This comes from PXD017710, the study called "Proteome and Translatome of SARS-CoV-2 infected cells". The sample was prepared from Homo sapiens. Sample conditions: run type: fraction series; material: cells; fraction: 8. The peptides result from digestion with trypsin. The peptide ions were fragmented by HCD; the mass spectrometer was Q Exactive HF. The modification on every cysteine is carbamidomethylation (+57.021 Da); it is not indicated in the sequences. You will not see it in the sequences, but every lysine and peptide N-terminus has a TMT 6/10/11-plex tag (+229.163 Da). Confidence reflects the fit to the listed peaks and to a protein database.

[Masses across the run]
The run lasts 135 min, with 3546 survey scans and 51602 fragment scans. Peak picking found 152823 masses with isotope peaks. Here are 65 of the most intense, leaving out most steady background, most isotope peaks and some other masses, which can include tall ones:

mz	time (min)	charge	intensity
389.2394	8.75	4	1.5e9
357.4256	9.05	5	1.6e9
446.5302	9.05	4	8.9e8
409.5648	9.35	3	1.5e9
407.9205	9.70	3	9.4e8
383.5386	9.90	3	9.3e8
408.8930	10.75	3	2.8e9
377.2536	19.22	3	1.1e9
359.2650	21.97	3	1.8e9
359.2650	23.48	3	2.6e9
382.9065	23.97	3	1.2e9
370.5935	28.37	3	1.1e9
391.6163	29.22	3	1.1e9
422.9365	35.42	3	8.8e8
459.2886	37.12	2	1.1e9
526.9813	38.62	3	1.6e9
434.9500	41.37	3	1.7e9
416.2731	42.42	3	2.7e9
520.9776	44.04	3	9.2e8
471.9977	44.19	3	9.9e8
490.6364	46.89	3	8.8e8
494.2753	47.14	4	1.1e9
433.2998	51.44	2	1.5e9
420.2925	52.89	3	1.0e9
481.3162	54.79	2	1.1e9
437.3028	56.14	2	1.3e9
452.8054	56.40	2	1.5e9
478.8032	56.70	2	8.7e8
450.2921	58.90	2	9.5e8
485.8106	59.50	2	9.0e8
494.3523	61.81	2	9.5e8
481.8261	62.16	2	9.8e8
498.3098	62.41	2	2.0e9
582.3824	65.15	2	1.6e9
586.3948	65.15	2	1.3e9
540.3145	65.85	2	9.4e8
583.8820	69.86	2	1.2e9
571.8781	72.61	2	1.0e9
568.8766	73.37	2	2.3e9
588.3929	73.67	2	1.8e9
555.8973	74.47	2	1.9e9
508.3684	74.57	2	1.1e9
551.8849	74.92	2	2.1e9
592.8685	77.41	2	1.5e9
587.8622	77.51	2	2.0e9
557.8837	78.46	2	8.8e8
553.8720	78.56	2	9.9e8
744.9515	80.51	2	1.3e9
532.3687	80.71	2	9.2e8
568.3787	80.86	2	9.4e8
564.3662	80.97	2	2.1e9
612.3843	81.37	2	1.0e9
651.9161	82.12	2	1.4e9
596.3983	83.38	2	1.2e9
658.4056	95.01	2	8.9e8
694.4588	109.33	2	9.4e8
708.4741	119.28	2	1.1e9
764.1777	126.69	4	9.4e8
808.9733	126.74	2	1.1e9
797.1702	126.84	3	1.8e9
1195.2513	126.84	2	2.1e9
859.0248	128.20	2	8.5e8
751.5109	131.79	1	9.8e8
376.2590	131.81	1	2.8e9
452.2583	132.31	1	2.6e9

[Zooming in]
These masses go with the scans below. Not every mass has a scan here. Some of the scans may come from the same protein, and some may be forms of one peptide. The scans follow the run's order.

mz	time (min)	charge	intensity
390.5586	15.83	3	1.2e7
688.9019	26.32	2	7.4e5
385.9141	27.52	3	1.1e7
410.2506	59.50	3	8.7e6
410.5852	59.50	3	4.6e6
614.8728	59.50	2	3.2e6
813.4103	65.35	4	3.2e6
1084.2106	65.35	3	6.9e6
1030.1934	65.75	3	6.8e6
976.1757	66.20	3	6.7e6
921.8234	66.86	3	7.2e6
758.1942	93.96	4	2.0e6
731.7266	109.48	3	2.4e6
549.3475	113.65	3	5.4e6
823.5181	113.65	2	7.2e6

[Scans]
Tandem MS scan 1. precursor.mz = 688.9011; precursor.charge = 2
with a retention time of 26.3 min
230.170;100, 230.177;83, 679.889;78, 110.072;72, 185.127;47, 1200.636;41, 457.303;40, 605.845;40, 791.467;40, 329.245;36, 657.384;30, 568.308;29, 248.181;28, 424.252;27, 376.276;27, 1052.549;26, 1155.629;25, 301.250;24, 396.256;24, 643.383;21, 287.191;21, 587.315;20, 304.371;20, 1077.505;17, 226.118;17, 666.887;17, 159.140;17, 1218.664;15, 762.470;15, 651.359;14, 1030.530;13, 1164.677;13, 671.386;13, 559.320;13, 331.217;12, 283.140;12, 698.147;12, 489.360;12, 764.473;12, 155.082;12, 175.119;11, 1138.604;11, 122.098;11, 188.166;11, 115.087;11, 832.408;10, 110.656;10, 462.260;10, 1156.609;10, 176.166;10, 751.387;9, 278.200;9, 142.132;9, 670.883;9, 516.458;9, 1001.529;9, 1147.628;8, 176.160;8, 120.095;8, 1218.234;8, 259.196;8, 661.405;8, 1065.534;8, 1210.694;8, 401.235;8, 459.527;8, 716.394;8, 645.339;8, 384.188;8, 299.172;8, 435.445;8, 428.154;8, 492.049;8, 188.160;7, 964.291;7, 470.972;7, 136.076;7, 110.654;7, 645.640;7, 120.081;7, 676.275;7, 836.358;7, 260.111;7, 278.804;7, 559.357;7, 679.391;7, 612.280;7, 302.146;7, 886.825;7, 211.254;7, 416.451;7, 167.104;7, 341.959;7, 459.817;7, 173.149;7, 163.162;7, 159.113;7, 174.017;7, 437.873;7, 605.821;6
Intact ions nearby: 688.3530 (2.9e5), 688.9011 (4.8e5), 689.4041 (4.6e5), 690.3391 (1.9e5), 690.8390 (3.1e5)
Proposed peptide: none found

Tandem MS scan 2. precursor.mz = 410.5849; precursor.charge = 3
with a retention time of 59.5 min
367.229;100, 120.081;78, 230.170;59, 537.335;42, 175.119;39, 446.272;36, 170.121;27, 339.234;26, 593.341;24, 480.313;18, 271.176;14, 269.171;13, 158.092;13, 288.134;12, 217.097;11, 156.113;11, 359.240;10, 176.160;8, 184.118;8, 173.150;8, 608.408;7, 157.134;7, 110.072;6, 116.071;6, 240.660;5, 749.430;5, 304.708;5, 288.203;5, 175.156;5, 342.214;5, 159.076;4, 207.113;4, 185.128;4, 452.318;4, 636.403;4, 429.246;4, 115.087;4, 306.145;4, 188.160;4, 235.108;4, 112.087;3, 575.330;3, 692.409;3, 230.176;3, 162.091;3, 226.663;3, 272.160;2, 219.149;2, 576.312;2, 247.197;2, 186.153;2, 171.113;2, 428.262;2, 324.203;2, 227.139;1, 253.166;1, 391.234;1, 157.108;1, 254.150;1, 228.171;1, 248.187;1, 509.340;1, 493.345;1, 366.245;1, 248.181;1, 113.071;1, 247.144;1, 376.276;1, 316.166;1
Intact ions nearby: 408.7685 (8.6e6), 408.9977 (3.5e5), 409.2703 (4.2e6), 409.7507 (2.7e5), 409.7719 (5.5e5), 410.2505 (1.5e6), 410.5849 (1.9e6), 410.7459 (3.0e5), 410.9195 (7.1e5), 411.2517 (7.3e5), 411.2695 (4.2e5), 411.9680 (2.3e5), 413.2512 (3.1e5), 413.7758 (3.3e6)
Proposed peptide: HLGVFSALR via the M+1 peak
Assignment confidence: 99%
What each peak is:
m/z 110.072: imm H
m/z 112.087: imm R-NH3
m/z 120.081: imm F
m/z 157.108: y(1)-H2O
m/z 157.134: internal-AL-CO
m/z 158.092: y(1)-NH3
m/z 159.076: internal-SA
m/z 171.113: internal-LG
m/z 175.119: y(1)
m/z 184.118: b(1) 2+
m/z 185.128: internal-AL
m/z 207.113: internal-FS-CO
m/z 217.097: internal-FS-H2O
m/z 219.149: internal-VF-CO
m/z 230.170: cleaved tag
m/z 235.108: internal-FS
m/z 240.660: b(2) 2+
m/z 247.144: internal-VF
m/z 254.150: internal-SAL-H2O
m/z 269.171: b(3) 2+
m/z 271.176: y(2)-NH3
m/z 272.160: internal-SAL
m/z 288.134: internal-FSA-H2O
m/z 288.203: y(2)
m/z 306.145: internal-FSA
m/z 339.234: a(1)
m/z 342.214: y(3)-NH3
m/z 359.240: y(3)
m/z 367.229: b(1)
m/z 428.262: y(4)-H2O
m/z 429.246: y(4)-NH3
m/z 446.272: y(4)
m/z 452.318: a(2)
m/z 480.313: b(2)
m/z 509.340: a(3)
m/z 537.335: b(3)
m/z 575.330: y(5)-H2O
m/z 576.312: y(5)-NH3
m/z 593.341: y(5)
m/z 608.408: a(4)
m/z 636.403: b(4)
m/z 692.409: y(6)
m/z 749.430: y(7)

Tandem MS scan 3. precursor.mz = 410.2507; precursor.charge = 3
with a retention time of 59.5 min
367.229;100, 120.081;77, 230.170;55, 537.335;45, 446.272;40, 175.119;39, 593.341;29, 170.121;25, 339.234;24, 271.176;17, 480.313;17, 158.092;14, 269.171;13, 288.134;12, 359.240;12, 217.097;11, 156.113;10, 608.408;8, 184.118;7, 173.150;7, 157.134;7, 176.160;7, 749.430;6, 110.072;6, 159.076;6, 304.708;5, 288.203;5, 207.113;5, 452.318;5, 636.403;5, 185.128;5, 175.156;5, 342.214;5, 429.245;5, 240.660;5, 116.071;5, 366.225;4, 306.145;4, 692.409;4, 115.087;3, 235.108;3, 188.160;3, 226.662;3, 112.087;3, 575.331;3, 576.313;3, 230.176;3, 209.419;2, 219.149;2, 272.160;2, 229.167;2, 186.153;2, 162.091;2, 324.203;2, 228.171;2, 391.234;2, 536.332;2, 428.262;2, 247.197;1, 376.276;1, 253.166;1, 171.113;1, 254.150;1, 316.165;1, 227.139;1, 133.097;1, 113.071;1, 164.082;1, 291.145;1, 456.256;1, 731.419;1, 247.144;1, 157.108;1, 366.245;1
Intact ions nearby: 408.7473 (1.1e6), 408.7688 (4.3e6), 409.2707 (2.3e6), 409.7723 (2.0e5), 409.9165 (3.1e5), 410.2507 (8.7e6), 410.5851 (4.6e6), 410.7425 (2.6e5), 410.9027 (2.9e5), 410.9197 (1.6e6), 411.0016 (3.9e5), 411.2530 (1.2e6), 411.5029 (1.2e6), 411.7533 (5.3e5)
Proposed peptide: HLGVFSALR
Assignment confidence: 99%
What each peak is:
m/z 110.072: imm H
m/z 112.087: imm R-NH3
m/z 120.081: imm F
m/z 157.108: y(1)-H2O
m/z 157.134: internal-AL-CO
m/z 158.092: y(1)-NH3
m/z 159.076: internal-SA
m/z 171.113: internal-LG
m/z 175.119: y(1)
m/z 184.118: b(1) 2+
m/z 185.128: internal-AL
m/z 207.113: internal-FS-CO
m/z 217.097: internal-FS-H2O
m/z 219.149: internal-VF-CO
m/z 230.170: cleaved tag
m/z 235.108: internal-FS
m/z 240.660: b(2) 2+
m/z 247.144: internal-VF
m/z 254.150: internal-SAL-H2O
m/z 269.171: b(3) 2+
m/z 271.176: y(2)-NH3
m/z 272.160: internal-SAL
m/z 288.134: internal-FSA-H2O
m/z 288.203: y(2)
m/z 306.145: internal-FSA
m/z 339.234: a(1)
m/z 342.214: y(3)-NH3
m/z 359.240: y(3)
m/z 367.229: b(1)
m/z 428.262: y(4)-H2O
m/z 429.245: y(4)-NH3
m/z 446.272: y(4)
m/z 452.318: a(2)
m/z 480.313: b(2)
m/z 537.335: b(3)
m/z 575.331: y(5)-H2O
m/z 576.313: y(5)-NH3
m/z 593.341: y(5)
m/z 608.408: a(4)
m/z 636.403: b(4)
m/z 692.409: y(6)
m/z 731.419: y(7)-H2O
m/z 749.430: y(7)

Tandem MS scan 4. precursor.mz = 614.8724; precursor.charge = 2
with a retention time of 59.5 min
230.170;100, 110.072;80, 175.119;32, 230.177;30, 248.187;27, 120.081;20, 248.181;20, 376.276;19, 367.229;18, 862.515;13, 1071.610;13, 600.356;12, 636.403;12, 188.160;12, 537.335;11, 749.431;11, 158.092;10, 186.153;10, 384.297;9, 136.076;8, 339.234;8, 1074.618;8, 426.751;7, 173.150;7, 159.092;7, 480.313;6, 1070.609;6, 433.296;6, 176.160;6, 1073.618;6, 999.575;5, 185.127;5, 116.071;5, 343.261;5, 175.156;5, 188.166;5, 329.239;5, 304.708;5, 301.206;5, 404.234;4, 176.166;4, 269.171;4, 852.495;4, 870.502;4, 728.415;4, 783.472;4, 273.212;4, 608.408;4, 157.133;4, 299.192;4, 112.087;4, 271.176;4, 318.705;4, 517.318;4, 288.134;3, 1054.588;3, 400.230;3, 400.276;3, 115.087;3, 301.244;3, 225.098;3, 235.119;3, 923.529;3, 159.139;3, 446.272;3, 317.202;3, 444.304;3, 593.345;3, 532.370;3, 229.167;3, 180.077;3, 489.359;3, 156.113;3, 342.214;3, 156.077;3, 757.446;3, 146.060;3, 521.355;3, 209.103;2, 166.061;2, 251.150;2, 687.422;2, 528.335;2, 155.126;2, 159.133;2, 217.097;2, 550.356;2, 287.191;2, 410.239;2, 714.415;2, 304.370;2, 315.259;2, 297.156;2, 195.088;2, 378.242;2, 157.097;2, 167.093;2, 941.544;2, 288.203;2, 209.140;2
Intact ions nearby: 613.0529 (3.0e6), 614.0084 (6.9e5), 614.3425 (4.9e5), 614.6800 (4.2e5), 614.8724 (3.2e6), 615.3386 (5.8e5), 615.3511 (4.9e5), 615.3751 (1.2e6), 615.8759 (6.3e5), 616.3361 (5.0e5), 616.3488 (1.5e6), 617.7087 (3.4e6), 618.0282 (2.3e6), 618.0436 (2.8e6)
The same neutral mass as scan 3, in a different charge state and at about the same time. Recurring here: scan 3's b(2), b(3), b(4), y(1), y(2), y(4), y(5) and y(7).
Proposed peptide: HLGVFSALR
Assignment confidence: 99%
What each peak is:
m/z 110.072: imm H
m/z 112.087: imm R-NH3
m/z 120.081: imm F
m/z 158.092: y(1)-NH3
m/z 175.119: y(1)
m/z 230.170: cleaved tag
m/z 271.176: y(2)-NH3
m/z 288.203: y(2)
m/z 318.705: b(4) 2+
m/z 339.234: a(1)
m/z 342.214: y(3)-NH3
m/z 367.229: b(1)
m/z 426.751: b(6)-H2O 2+
m/z 446.272: y(4)
m/z 480.313: b(2)
m/z 537.335: b(3)
m/z 593.345: y(5)
m/z 608.408: a(4)
m/z 636.403: b(4)
m/z 749.431: y(7)
m/z 783.472: b(5)
m/z 852.495: b(6)-H2O
m/z 862.515: y(8)
m/z 870.502: b(6)
m/z 923.529: b(7)-H2O
m/z 941.544: b(7)

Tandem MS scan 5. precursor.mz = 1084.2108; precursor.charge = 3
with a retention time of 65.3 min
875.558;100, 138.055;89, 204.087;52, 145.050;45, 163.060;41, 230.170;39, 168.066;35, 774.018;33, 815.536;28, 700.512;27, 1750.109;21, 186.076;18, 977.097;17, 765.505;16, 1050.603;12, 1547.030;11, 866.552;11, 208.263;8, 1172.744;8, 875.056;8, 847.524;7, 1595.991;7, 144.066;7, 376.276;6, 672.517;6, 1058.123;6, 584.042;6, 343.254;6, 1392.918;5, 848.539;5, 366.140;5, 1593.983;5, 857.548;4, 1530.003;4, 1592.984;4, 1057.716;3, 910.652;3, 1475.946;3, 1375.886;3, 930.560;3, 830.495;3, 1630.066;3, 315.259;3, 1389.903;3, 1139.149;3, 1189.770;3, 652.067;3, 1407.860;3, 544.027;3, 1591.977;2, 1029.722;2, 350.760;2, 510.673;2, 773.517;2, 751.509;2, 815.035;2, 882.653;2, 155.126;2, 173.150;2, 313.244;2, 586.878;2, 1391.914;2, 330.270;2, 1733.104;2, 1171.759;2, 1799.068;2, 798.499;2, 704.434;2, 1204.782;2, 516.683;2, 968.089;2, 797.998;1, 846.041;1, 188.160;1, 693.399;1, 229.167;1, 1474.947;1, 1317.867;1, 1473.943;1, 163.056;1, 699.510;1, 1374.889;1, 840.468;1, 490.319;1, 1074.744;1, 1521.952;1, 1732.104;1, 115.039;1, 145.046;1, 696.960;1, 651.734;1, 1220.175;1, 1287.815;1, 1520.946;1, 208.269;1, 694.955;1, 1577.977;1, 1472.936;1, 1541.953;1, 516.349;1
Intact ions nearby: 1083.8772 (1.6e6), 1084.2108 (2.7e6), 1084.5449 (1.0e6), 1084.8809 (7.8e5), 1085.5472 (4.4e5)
Proposed peptide: LKPLFN[+1702.5813]K via the M+1 peak
Assignment confidence: 90%
What each peak is:
m/z 138.055: HexNAc fragment
m/z 144.066: HexNAc fragment
m/z 168.066: HexNAc-2H2O
m/z 186.076: HexNAc-H2O
m/z 204.087: HexNAc
m/z 230.170: cleaved tag
m/z 315.259: a(1)
m/z 343.254: b(1)
m/z 350.760: b(2) 2+
m/z 366.140: HexHexNAc
m/z 376.276: y(1)
m/z 490.319: y(2)
m/z 516.349: Y0 3+
m/z 516.683: Y0 3+ isotope
m/z 584.042: Y1 3+
m/z 651.734: Y2 3+
m/z 652.067: Y2 3+ isotope
m/z 672.517: a(2)
m/z 700.512: b(2)
m/z 774.018: Y0 2+
m/z 830.495: y(5)-NH3
m/z 847.524: y(5)
m/z 875.558: Y1 2+
m/z 882.653: a(4)
m/z 910.652: b(4)
m/z 977.097: Y2 2+
m/z 1029.722: a(5)
m/z 1057.716: b(5)
m/z 1058.123: Y3 2+
m/z 1139.149: Y4 2+
m/z 1171.759: b(6)
m/z 1204.782: y(6)
m/z 1220.175: Y5 2+
m/z 1547.030: Y0
m/z 1750.109: Y1

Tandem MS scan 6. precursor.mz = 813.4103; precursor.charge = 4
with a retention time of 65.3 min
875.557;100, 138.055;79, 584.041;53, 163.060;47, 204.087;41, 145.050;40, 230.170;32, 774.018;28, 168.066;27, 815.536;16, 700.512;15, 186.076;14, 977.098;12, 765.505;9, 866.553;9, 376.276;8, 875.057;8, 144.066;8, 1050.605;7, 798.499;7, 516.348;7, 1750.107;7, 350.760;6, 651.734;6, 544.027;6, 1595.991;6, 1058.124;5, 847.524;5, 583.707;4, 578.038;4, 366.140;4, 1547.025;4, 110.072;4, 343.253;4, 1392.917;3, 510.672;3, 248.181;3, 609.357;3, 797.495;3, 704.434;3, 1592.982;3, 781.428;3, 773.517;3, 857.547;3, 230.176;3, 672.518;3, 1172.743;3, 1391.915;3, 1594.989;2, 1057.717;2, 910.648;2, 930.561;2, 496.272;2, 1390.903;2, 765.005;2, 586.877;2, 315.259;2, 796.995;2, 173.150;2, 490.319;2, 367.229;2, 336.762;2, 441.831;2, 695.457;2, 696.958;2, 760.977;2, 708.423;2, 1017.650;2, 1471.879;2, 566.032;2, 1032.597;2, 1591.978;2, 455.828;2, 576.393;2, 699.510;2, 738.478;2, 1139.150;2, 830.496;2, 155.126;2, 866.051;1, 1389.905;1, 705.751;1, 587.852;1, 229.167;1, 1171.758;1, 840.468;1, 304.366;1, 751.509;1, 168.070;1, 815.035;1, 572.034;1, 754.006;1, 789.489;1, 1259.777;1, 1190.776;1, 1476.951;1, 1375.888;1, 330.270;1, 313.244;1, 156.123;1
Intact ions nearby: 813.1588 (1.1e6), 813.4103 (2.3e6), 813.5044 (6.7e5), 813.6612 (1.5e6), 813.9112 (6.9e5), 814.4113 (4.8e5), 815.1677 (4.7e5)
Proposed peptide: LKPLFN[+1702.5813]K via the M+1 peak
Assignment confidence: 90%
What each peak is:
m/z 138.055: HexNAc fragment
m/z 144.066: HexNAc fragment
m/z 168.066: HexNAc-2H2O
m/z 186.076: HexNAc-H2O
m/z 204.087: HexNAc
m/z 230.170: cleaved tag
m/z 315.259: a(1)
m/z 343.253: b(1)
m/z 350.760: b(2) 2+
m/z 366.140: HexHexNAc
m/z 367.229: y(4)-NH3 2+
m/z 376.276: y(1)
m/z 455.828: b(4) 2+
m/z 490.319: y(2)
m/z 516.348: Y0 3+
m/z 584.041: Y1 3+
m/z 651.734: Y2 3+
m/z 672.518: a(2)
m/z 700.512: b(2)
m/z 705.751: Y3 3+
m/z 774.018: Y0 2+
m/z 830.496: y(5)-NH3
m/z 847.524: y(5)
m/z 875.557: Y1 2+
m/z 910.648: b(4)
m/z 977.098: Y2 2+
m/z 1057.717: b(5)
m/z 1058.124: Y3 2+
m/z 1139.150: Y4 2+
m/z 1171.758: b(6)
m/z 1547.025: Y0
m/z 1750.107: Y1

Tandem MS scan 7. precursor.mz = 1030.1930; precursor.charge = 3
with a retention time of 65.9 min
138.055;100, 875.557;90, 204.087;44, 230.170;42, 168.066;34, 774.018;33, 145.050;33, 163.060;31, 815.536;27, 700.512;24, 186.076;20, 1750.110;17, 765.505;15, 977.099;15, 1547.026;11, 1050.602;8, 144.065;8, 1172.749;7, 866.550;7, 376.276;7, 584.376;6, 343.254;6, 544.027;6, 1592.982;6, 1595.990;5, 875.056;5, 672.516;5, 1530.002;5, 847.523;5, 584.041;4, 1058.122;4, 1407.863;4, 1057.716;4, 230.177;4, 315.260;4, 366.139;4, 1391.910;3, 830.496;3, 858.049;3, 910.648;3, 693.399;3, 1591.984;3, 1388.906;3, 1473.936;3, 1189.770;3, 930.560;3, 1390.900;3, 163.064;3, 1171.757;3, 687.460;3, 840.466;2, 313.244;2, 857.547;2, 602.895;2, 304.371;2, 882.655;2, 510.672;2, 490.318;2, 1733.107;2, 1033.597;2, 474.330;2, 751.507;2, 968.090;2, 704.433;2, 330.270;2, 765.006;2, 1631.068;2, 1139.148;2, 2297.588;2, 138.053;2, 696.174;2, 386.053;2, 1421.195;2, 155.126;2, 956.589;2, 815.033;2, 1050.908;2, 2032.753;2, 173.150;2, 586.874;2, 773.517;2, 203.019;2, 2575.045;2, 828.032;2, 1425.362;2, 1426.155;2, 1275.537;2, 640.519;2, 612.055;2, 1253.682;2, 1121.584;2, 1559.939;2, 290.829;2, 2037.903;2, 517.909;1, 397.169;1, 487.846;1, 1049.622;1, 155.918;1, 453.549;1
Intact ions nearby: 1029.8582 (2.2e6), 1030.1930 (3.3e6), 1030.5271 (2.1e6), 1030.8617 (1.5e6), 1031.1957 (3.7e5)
Proposed peptide: LKPLFN[+1540.5285]K via the M+1 peak
Assignment confidence: 90%
What each peak is:
m/z 138.055: HexNAc fragment
m/z 144.065: HexNAc fragment
m/z 168.066: HexNAc-2H2O
m/z 186.076: HexNAc-H2O
m/z 204.087: HexNAc
m/z 230.170: cleaved tag
m/z 315.260: a(1)
m/z 343.254: b(1)
m/z 366.139: HexHexNAc
m/z 376.276: y(1)
m/z 490.318: y(2)
m/z 584.041: Y1 3+
m/z 584.376: Y1 3+ isotope
m/z 602.895: y(6) 2+
m/z 672.516: a(2)
m/z 700.512: b(2)
m/z 774.018: Y0 2+
m/z 830.496: y(5)-NH3
m/z 847.523: y(5)
m/z 875.557: Y1 2+
m/z 882.655: a(4)
m/z 910.648: b(4)
m/z 977.099: Y2 2+
m/z 1057.716: b(5)
m/z 1058.122: Y3 2+
m/z 1139.148: Y4 2+
m/z 1171.757: b(6)
m/z 1547.026: Y0
m/z 1750.110: Y1

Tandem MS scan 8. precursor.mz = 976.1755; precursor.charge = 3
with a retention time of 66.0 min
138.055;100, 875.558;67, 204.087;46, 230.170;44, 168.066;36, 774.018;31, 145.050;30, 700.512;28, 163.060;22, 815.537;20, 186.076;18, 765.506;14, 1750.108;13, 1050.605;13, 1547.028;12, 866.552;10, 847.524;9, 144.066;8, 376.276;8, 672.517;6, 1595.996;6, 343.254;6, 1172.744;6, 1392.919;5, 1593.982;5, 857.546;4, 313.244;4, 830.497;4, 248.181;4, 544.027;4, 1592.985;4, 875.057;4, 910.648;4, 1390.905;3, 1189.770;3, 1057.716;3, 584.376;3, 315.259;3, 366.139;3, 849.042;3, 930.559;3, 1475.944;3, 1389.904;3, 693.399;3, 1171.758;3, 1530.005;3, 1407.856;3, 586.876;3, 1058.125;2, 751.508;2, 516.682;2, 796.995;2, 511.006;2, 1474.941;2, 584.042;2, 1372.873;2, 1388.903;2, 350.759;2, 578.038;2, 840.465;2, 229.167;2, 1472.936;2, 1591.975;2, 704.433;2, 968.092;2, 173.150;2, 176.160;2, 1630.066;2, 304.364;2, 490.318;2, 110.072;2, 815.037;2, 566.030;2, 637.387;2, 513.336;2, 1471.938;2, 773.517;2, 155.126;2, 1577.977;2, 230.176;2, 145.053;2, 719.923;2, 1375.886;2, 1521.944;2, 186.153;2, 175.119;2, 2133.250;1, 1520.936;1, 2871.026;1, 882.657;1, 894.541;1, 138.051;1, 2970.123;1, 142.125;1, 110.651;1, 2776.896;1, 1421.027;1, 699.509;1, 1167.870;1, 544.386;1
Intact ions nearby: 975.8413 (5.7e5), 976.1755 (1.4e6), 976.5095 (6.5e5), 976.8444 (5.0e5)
Proposed peptide: LKPLFN[+1378.4757]K via the M+1 peak
Assignment confidence: 90%
What each peak is:
m/z 138.055: HexNAc fragment
m/z 144.066: HexNAc fragment
m/z 168.066: HexNAc-2H2O
m/z 186.076: HexNAc-H2O
m/z 204.087: HexNAc
m/z 230.170: cleaved tag
m/z 315.259: a(1)
m/z 343.254: b(1)
m/z 350.759: b(2) 2+
m/z 366.139: HexHexNAc
m/z 376.276: y(1)
m/z 490.318: y(2)
m/z 584.042: Y1 3+
m/z 584.376: Y1 3+ isotope
m/z 637.387: y(3)
m/z 672.517: a(2)
m/z 700.512: b(2)
m/z 774.018: Y0 2+
m/z 830.497: y(5)-NH3
m/z 847.524: y(5)
m/z 875.558: Y1 2+
m/z 882.657: a(4)
m/z 910.648: b(4)
m/z 1057.716: b(5)
m/z 1058.125: Y3 2+
m/z 1171.758: b(6)
m/z 1547.028: Y0
m/z 1750.108: Y1

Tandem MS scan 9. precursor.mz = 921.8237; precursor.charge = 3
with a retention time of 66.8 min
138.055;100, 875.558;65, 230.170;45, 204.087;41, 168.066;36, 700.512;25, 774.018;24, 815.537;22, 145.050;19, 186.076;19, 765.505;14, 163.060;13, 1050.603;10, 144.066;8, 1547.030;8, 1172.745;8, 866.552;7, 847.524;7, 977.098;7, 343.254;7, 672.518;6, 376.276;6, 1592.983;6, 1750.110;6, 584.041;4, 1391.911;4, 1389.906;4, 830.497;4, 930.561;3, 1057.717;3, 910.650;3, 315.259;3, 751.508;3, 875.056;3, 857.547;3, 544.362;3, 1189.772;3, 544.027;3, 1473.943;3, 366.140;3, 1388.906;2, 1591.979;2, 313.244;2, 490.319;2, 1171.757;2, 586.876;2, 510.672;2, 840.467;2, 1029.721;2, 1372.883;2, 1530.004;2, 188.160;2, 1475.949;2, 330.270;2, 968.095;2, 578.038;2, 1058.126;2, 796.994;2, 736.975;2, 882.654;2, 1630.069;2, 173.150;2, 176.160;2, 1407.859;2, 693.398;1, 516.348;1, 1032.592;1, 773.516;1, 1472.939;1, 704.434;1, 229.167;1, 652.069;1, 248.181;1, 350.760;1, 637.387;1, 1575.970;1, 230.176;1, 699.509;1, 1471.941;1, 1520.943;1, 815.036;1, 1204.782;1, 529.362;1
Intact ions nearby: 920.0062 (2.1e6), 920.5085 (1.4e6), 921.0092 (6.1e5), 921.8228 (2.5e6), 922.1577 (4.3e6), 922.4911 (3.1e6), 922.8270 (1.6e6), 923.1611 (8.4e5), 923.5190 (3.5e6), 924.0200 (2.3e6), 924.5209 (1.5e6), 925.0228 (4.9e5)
Proposed peptide: LKPLFN[+1216.4229]K
Assignment confidence: 90%
What each peak is:
m/z 138.055: HexNAc fragment
m/z 144.066: HexNAc fragment
m/z 168.066: HexNAc-2H2O
m/z 186.076: HexNAc-H2O
m/z 204.087: HexNAc
m/z 230.170: cleaved tag
m/z 315.259: a(1)
m/z 343.254: b(1)
m/z 350.760: b(2) 2+
m/z 366.140: HexHexNAc
m/z 376.276: y(1)
m/z 490.319: y(2)
m/z 516.348: Y0 3+
m/z 529.362: b(5) 2+
m/z 584.041: Y1 3+
m/z 637.387: y(3)
m/z 672.518: a(2)
m/z 700.512: b(2)
m/z 774.018: Y0 2+
m/z 830.497: y(5)-NH3
m/z 847.524: y(5)
m/z 875.558: Y1 2+
m/z 882.654: a(4)
m/z 910.650: b(4)
m/z 977.098: Y2 2+
m/z 1029.721: a(5)
m/z 1057.717: b(5)
m/z 1058.126: Y3 2+
m/z 1171.757: b(6)
m/z 1204.782: y(6)
m/z 1547.030: Y0
m/z 1750.110: Y1

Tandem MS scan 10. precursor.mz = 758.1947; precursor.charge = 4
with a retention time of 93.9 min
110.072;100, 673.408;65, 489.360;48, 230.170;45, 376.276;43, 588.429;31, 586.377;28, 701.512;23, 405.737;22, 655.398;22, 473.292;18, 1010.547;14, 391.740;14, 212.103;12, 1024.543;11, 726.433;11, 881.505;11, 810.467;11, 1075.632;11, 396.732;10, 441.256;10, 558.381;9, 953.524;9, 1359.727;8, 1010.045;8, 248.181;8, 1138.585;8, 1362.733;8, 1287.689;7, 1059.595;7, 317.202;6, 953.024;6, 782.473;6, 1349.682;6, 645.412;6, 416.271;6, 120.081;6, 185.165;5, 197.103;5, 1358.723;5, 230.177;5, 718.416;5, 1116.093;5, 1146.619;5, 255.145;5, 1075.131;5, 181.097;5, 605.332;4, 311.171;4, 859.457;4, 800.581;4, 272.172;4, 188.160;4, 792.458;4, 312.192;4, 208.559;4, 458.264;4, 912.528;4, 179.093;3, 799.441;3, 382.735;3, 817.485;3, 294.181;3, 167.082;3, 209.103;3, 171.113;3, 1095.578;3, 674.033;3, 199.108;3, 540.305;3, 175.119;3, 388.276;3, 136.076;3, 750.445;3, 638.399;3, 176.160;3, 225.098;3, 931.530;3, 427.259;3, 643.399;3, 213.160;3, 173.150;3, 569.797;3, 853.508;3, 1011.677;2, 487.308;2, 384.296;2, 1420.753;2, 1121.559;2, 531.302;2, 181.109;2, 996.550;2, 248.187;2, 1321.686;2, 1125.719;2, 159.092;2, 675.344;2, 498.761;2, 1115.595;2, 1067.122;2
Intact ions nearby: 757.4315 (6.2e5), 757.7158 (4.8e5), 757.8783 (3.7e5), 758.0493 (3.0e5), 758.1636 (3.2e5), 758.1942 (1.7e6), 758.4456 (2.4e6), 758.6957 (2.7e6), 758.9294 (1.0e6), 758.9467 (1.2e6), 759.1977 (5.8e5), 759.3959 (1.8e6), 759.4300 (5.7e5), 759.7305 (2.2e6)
Proposed peptide: SVGLSHAPTLLGRPSSDNPNVLVLK
Assignment confidence: 99%
What each peak is:
m/z 110.072: imm H
m/z 171.113: internal-GL
m/z 181.097: internal-PT-H2O
m/z 181.109: internal-HA-CO
m/z 185.165: internal-VL-CO
m/z 197.103: internal-SH-CO
m/z 199.108: internal-PT
m/z 209.103: internal-HA
m/z 212.103: internal-NP
m/z 213.160: internal-VL
m/z 225.098: internal-SH
m/z 230.170: cleaved tag
m/z 294.181: internal-PTL-H2O
m/z 311.171: internal-PNV
m/z 312.192: internal-PTL
m/z 317.202: b(1)
m/z 376.276: y(1)
m/z 388.276: a(2)
m/z 396.732: b(6)-H2O 2+
m/z 405.737: b(6) 2+
m/z 416.271: b(2)
m/z 441.256: b(7) 2+
m/z 473.292: b(3)
m/z 489.360: y(2)
m/z 531.302: b(9)-H2O 2+
m/z 540.305: b(9) 2+
m/z 558.381: a(4)
m/z 586.377: b(4)
m/z 588.429: y(3)
m/z 638.399: internal-PTLLGR
m/z 645.412: a(5)
m/z 655.398: b(5)-H2O
m/z 673.408: b(5)
m/z 701.512: y(4)
m/z 782.473: a(6)
m/z 792.458: b(6)-H2O
m/z 800.581: y(5)
m/z 810.467: b(6)
m/z 853.508: a(7)
m/z 881.505: b(7)
m/z 953.024: b(17) 2+
m/z 953.524: b(17) 2+ isotope
m/z 1010.045: b(18) 2+
m/z 1010.547: b(18) 2+ isotope
m/z 1011.677: y(7)
m/z 1075.131: y(18) 2+
m/z 1075.632: y(18) 2+ isotope
m/z 1115.595: b(20) 2+
m/z 1116.093: b(20) 2+ isotope
m/z 1125.719: y(8)
Probably mixed in: PMFIVNTNVPR/2 at m/z 758.93, with y(1) 175.119, y(2) 272.172, b(2) 458.264, b(3) 605.332, b(4) 718.416, y(7) 799.441, b(5) 817.485, y(8) 912.528, b(6) 931.530, y(9) 1059.595, b(8) 1146.619

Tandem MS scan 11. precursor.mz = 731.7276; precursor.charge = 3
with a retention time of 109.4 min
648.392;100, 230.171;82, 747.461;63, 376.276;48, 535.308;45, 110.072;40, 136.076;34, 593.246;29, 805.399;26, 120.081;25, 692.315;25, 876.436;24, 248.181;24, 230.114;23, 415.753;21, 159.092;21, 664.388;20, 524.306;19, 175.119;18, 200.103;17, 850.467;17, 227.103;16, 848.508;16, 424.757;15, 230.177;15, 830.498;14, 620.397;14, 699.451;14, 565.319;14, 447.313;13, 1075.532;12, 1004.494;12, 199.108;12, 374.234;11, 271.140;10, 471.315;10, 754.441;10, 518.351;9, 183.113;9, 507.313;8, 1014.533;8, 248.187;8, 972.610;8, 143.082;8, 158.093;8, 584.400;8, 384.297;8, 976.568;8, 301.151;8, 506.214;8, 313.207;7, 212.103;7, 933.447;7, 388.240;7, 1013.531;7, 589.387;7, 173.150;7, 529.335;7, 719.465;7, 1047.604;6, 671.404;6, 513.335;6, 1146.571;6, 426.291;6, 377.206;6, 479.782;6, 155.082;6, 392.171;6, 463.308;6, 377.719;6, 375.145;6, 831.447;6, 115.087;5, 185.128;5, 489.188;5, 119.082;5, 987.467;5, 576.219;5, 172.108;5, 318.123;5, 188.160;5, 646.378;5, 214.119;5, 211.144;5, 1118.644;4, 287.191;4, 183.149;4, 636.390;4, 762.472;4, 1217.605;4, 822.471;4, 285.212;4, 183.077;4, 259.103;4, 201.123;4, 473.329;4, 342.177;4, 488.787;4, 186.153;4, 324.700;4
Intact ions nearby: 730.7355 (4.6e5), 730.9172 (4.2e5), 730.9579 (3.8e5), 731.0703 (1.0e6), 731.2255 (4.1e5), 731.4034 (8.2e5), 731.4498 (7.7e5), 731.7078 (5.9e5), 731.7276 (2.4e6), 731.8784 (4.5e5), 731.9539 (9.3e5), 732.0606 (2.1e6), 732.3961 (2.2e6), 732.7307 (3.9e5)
Proposed peptide: GTFLVTQAAAQALVSNGCR
Assignment confidence: 99%
What each peak is:
m/z 120.081: imm F
m/z 158.093: y(1)-NH3
m/z 175.119: y(1)
m/z 214.119: internal-AAA
m/z 230.171: cleaved tag
m/z 259.103: internal-SNG
m/z 271.140: internal-QAA
m/z 287.191: b(1)
m/z 301.151: internal-TQA
m/z 318.123: y(2)-NH3
m/z 342.177: internal-QAAA
m/z 375.145: y(3)-NH3
m/z 388.240: b(2)
m/z 392.171: y(3)
m/z 489.188: y(4)-NH3
m/z 506.214: y(4)
m/z 507.313: a(3)
m/z 535.308: b(3)
m/z 576.219: y(5)-NH3
m/z 593.246: y(5)
m/z 620.397: a(4)
m/z 648.392: b(4)
m/z 692.315: y(6)
m/z 719.465: a(5)
m/z 747.461: b(5)
m/z 805.399: y(7)
m/z 830.498: b(6)-H2O
m/z 848.508: b(6)
m/z 876.436: y(8)
m/z 976.568: b(7)
m/z 987.467: y(9)-NH3
m/z 1004.494: y(9)
m/z 1047.604: b(8)
m/z 1075.532: y(10)
m/z 1118.644: b(9)
m/z 1146.571: y(11)
m/z 1217.605: y(12)

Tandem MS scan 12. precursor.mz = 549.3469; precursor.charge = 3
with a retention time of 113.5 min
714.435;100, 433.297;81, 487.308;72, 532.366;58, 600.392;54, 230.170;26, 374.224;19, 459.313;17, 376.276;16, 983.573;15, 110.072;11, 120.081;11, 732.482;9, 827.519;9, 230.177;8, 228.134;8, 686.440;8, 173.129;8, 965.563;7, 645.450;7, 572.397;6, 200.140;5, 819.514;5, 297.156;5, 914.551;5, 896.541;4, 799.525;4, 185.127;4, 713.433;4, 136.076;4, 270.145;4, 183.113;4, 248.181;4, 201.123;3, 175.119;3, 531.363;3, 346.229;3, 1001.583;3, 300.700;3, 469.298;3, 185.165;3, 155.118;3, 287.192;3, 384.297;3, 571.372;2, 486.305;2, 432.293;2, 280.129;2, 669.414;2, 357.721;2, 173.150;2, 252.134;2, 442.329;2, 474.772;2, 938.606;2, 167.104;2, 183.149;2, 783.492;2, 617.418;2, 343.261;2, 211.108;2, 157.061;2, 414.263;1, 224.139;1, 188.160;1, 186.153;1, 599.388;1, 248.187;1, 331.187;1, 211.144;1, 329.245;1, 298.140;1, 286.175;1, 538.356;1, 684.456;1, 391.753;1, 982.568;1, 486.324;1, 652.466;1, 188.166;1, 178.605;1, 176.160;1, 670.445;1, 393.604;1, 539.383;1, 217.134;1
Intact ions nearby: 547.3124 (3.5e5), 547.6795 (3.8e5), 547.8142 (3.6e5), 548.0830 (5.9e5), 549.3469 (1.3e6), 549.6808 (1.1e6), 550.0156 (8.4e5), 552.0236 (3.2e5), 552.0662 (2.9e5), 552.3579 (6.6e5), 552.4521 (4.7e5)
Proposed peptide: GSIINISSIVGK
Assignment confidence: 99%
What each peak is:
m/z 173.129: internal-SI-CO
m/z 183.113: internal-SI-H2O
m/z 200.140: internal-IN-CO
m/z 201.123: internal-SI
m/z 228.134: internal-IN
m/z 230.170: cleaved tag
m/z 287.192: b(1)
m/z 346.229: a(2)
m/z 374.224: b(2)
m/z 376.276: y(1)
m/z 433.297: y(2)
m/z 459.313: a(3)
m/z 469.298: b(3)-H2O
m/z 487.308: b(3)
m/z 532.366: y(3)
m/z 572.397: a(4)
m/z 600.392: b(4)
m/z 645.450: y(4)
m/z 686.440: a(5)
m/z 714.435: b(5)
m/z 732.482: y(5)
m/z 799.525: a(6)
m/z 819.514: y(6)
m/z 827.519: b(6)
m/z 896.541: b(7)-H2O
m/z 914.551: b(7)
m/z 983.573: b(8)-H2O
m/z 1001.583: b(8)

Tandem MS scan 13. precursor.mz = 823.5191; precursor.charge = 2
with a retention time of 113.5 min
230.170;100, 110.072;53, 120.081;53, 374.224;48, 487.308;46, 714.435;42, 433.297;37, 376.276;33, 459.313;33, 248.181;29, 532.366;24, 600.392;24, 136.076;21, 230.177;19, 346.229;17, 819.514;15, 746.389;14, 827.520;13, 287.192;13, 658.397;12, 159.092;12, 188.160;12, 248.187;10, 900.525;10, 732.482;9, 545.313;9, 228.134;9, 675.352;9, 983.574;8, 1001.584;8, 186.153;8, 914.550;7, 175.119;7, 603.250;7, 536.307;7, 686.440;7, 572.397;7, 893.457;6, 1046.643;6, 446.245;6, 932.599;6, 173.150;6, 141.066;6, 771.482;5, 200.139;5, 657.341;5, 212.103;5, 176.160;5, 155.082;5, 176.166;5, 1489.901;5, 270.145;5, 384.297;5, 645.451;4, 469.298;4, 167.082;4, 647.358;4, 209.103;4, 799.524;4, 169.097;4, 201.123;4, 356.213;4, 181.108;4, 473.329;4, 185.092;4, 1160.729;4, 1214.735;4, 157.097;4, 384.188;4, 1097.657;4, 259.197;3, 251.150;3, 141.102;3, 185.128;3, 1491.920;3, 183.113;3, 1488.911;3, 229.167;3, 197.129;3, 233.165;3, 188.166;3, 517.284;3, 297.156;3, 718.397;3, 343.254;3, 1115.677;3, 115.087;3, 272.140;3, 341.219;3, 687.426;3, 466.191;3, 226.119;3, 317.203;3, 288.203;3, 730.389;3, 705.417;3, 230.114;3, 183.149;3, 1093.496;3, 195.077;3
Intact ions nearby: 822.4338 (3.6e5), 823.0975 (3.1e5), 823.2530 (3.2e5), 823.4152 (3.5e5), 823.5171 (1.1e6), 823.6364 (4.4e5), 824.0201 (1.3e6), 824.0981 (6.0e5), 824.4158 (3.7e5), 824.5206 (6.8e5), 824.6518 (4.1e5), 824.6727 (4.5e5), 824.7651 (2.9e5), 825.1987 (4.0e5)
The same neutral mass as scan 12, in a different charge state and at about the same time. The peaks in common include that scan's b(7), b(8), y(1), y(2), y(3), y(4), y(5) and y(6).
Proposed peptide: GSIINISSIVGK
Assignment confidence: 99%
What each peak is:
m/z 230.170: cleaved tag
m/z 259.197: a(1)
m/z 287.192: b(1)
m/z 341.219: internal-IIN
m/z 346.229: a(2)
m/z 356.213: b(2)-H2O
m/z 374.224: b(2)
m/z 376.276: y(1)
m/z 433.297: y(2)
m/z 459.313: a(3)
m/z 469.298: b(3)-H2O
m/z 487.308: b(3)
m/z 532.366: y(3)
m/z 572.397: a(4)
m/z 600.392: b(4)
m/z 645.451: y(4)
m/z 686.440: a(5)
m/z 714.435: b(5)
m/z 732.482: y(5)
m/z 799.524: a(6)
m/z 819.514: y(6)
m/z 827.520: b(6)
m/z 914.550: b(7)
m/z 932.599: y(7)
m/z 983.574: b(8)-H2O
m/z 1001.584: b(8)
m/z 1046.643: y(8)

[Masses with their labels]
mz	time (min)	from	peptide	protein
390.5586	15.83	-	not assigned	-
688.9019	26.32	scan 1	not assigned	-
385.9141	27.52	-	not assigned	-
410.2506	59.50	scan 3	HLGVFSALR	SLC25A16
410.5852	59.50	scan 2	HLGVFSALR via the M+1 peak	SLC25A16
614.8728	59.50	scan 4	HLGVFSALR	SLC25A16
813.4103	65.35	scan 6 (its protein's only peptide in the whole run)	LKPLFN[+1702.5813]K via the M+1 peak	M6PR (rests on one peptide)
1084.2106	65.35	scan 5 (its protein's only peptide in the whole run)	LKPLFN[+1702.5813]K via the M+1 peak	M6PR (rests on one peptide)
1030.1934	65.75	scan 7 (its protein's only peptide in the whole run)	LKPLFN[+1540.5285]K via the M+1 peak	M6PR (rests on one peptide)
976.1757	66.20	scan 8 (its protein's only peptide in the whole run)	LKPLFN[+1378.4757]K via the M+1 peak	M6PR (rests on one peptide)
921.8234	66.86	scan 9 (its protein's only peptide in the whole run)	LKPLFN[+1216.4229]K	M6PR (rests on one peptide)
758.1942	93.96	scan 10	SVGLSHAPTLLGRPSSDNPNVLVLK	SLC25A16
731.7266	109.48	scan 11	GTFLVTQAAAQALVSNGCR	HSD17B8
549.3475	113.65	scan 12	GSIINISSIVGK	HSD17B8
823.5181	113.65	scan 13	GSIINISSIVGK	HSD17B8

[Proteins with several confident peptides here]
- Scans 2, 3, 4 and 10: 2 peptides of Solute carrier family 25 member 16 (SLC25A16, P16260). These scans cover residues 73-81 and 215-239 of its 332 residues.
- Scans 11, 12 and 13: 2 peptides of (3R)-3-hydroxyacyl-CoA dehydrogenase (HSD17B8, Q92506). These scans cover residues 130-160 of its 261 residues.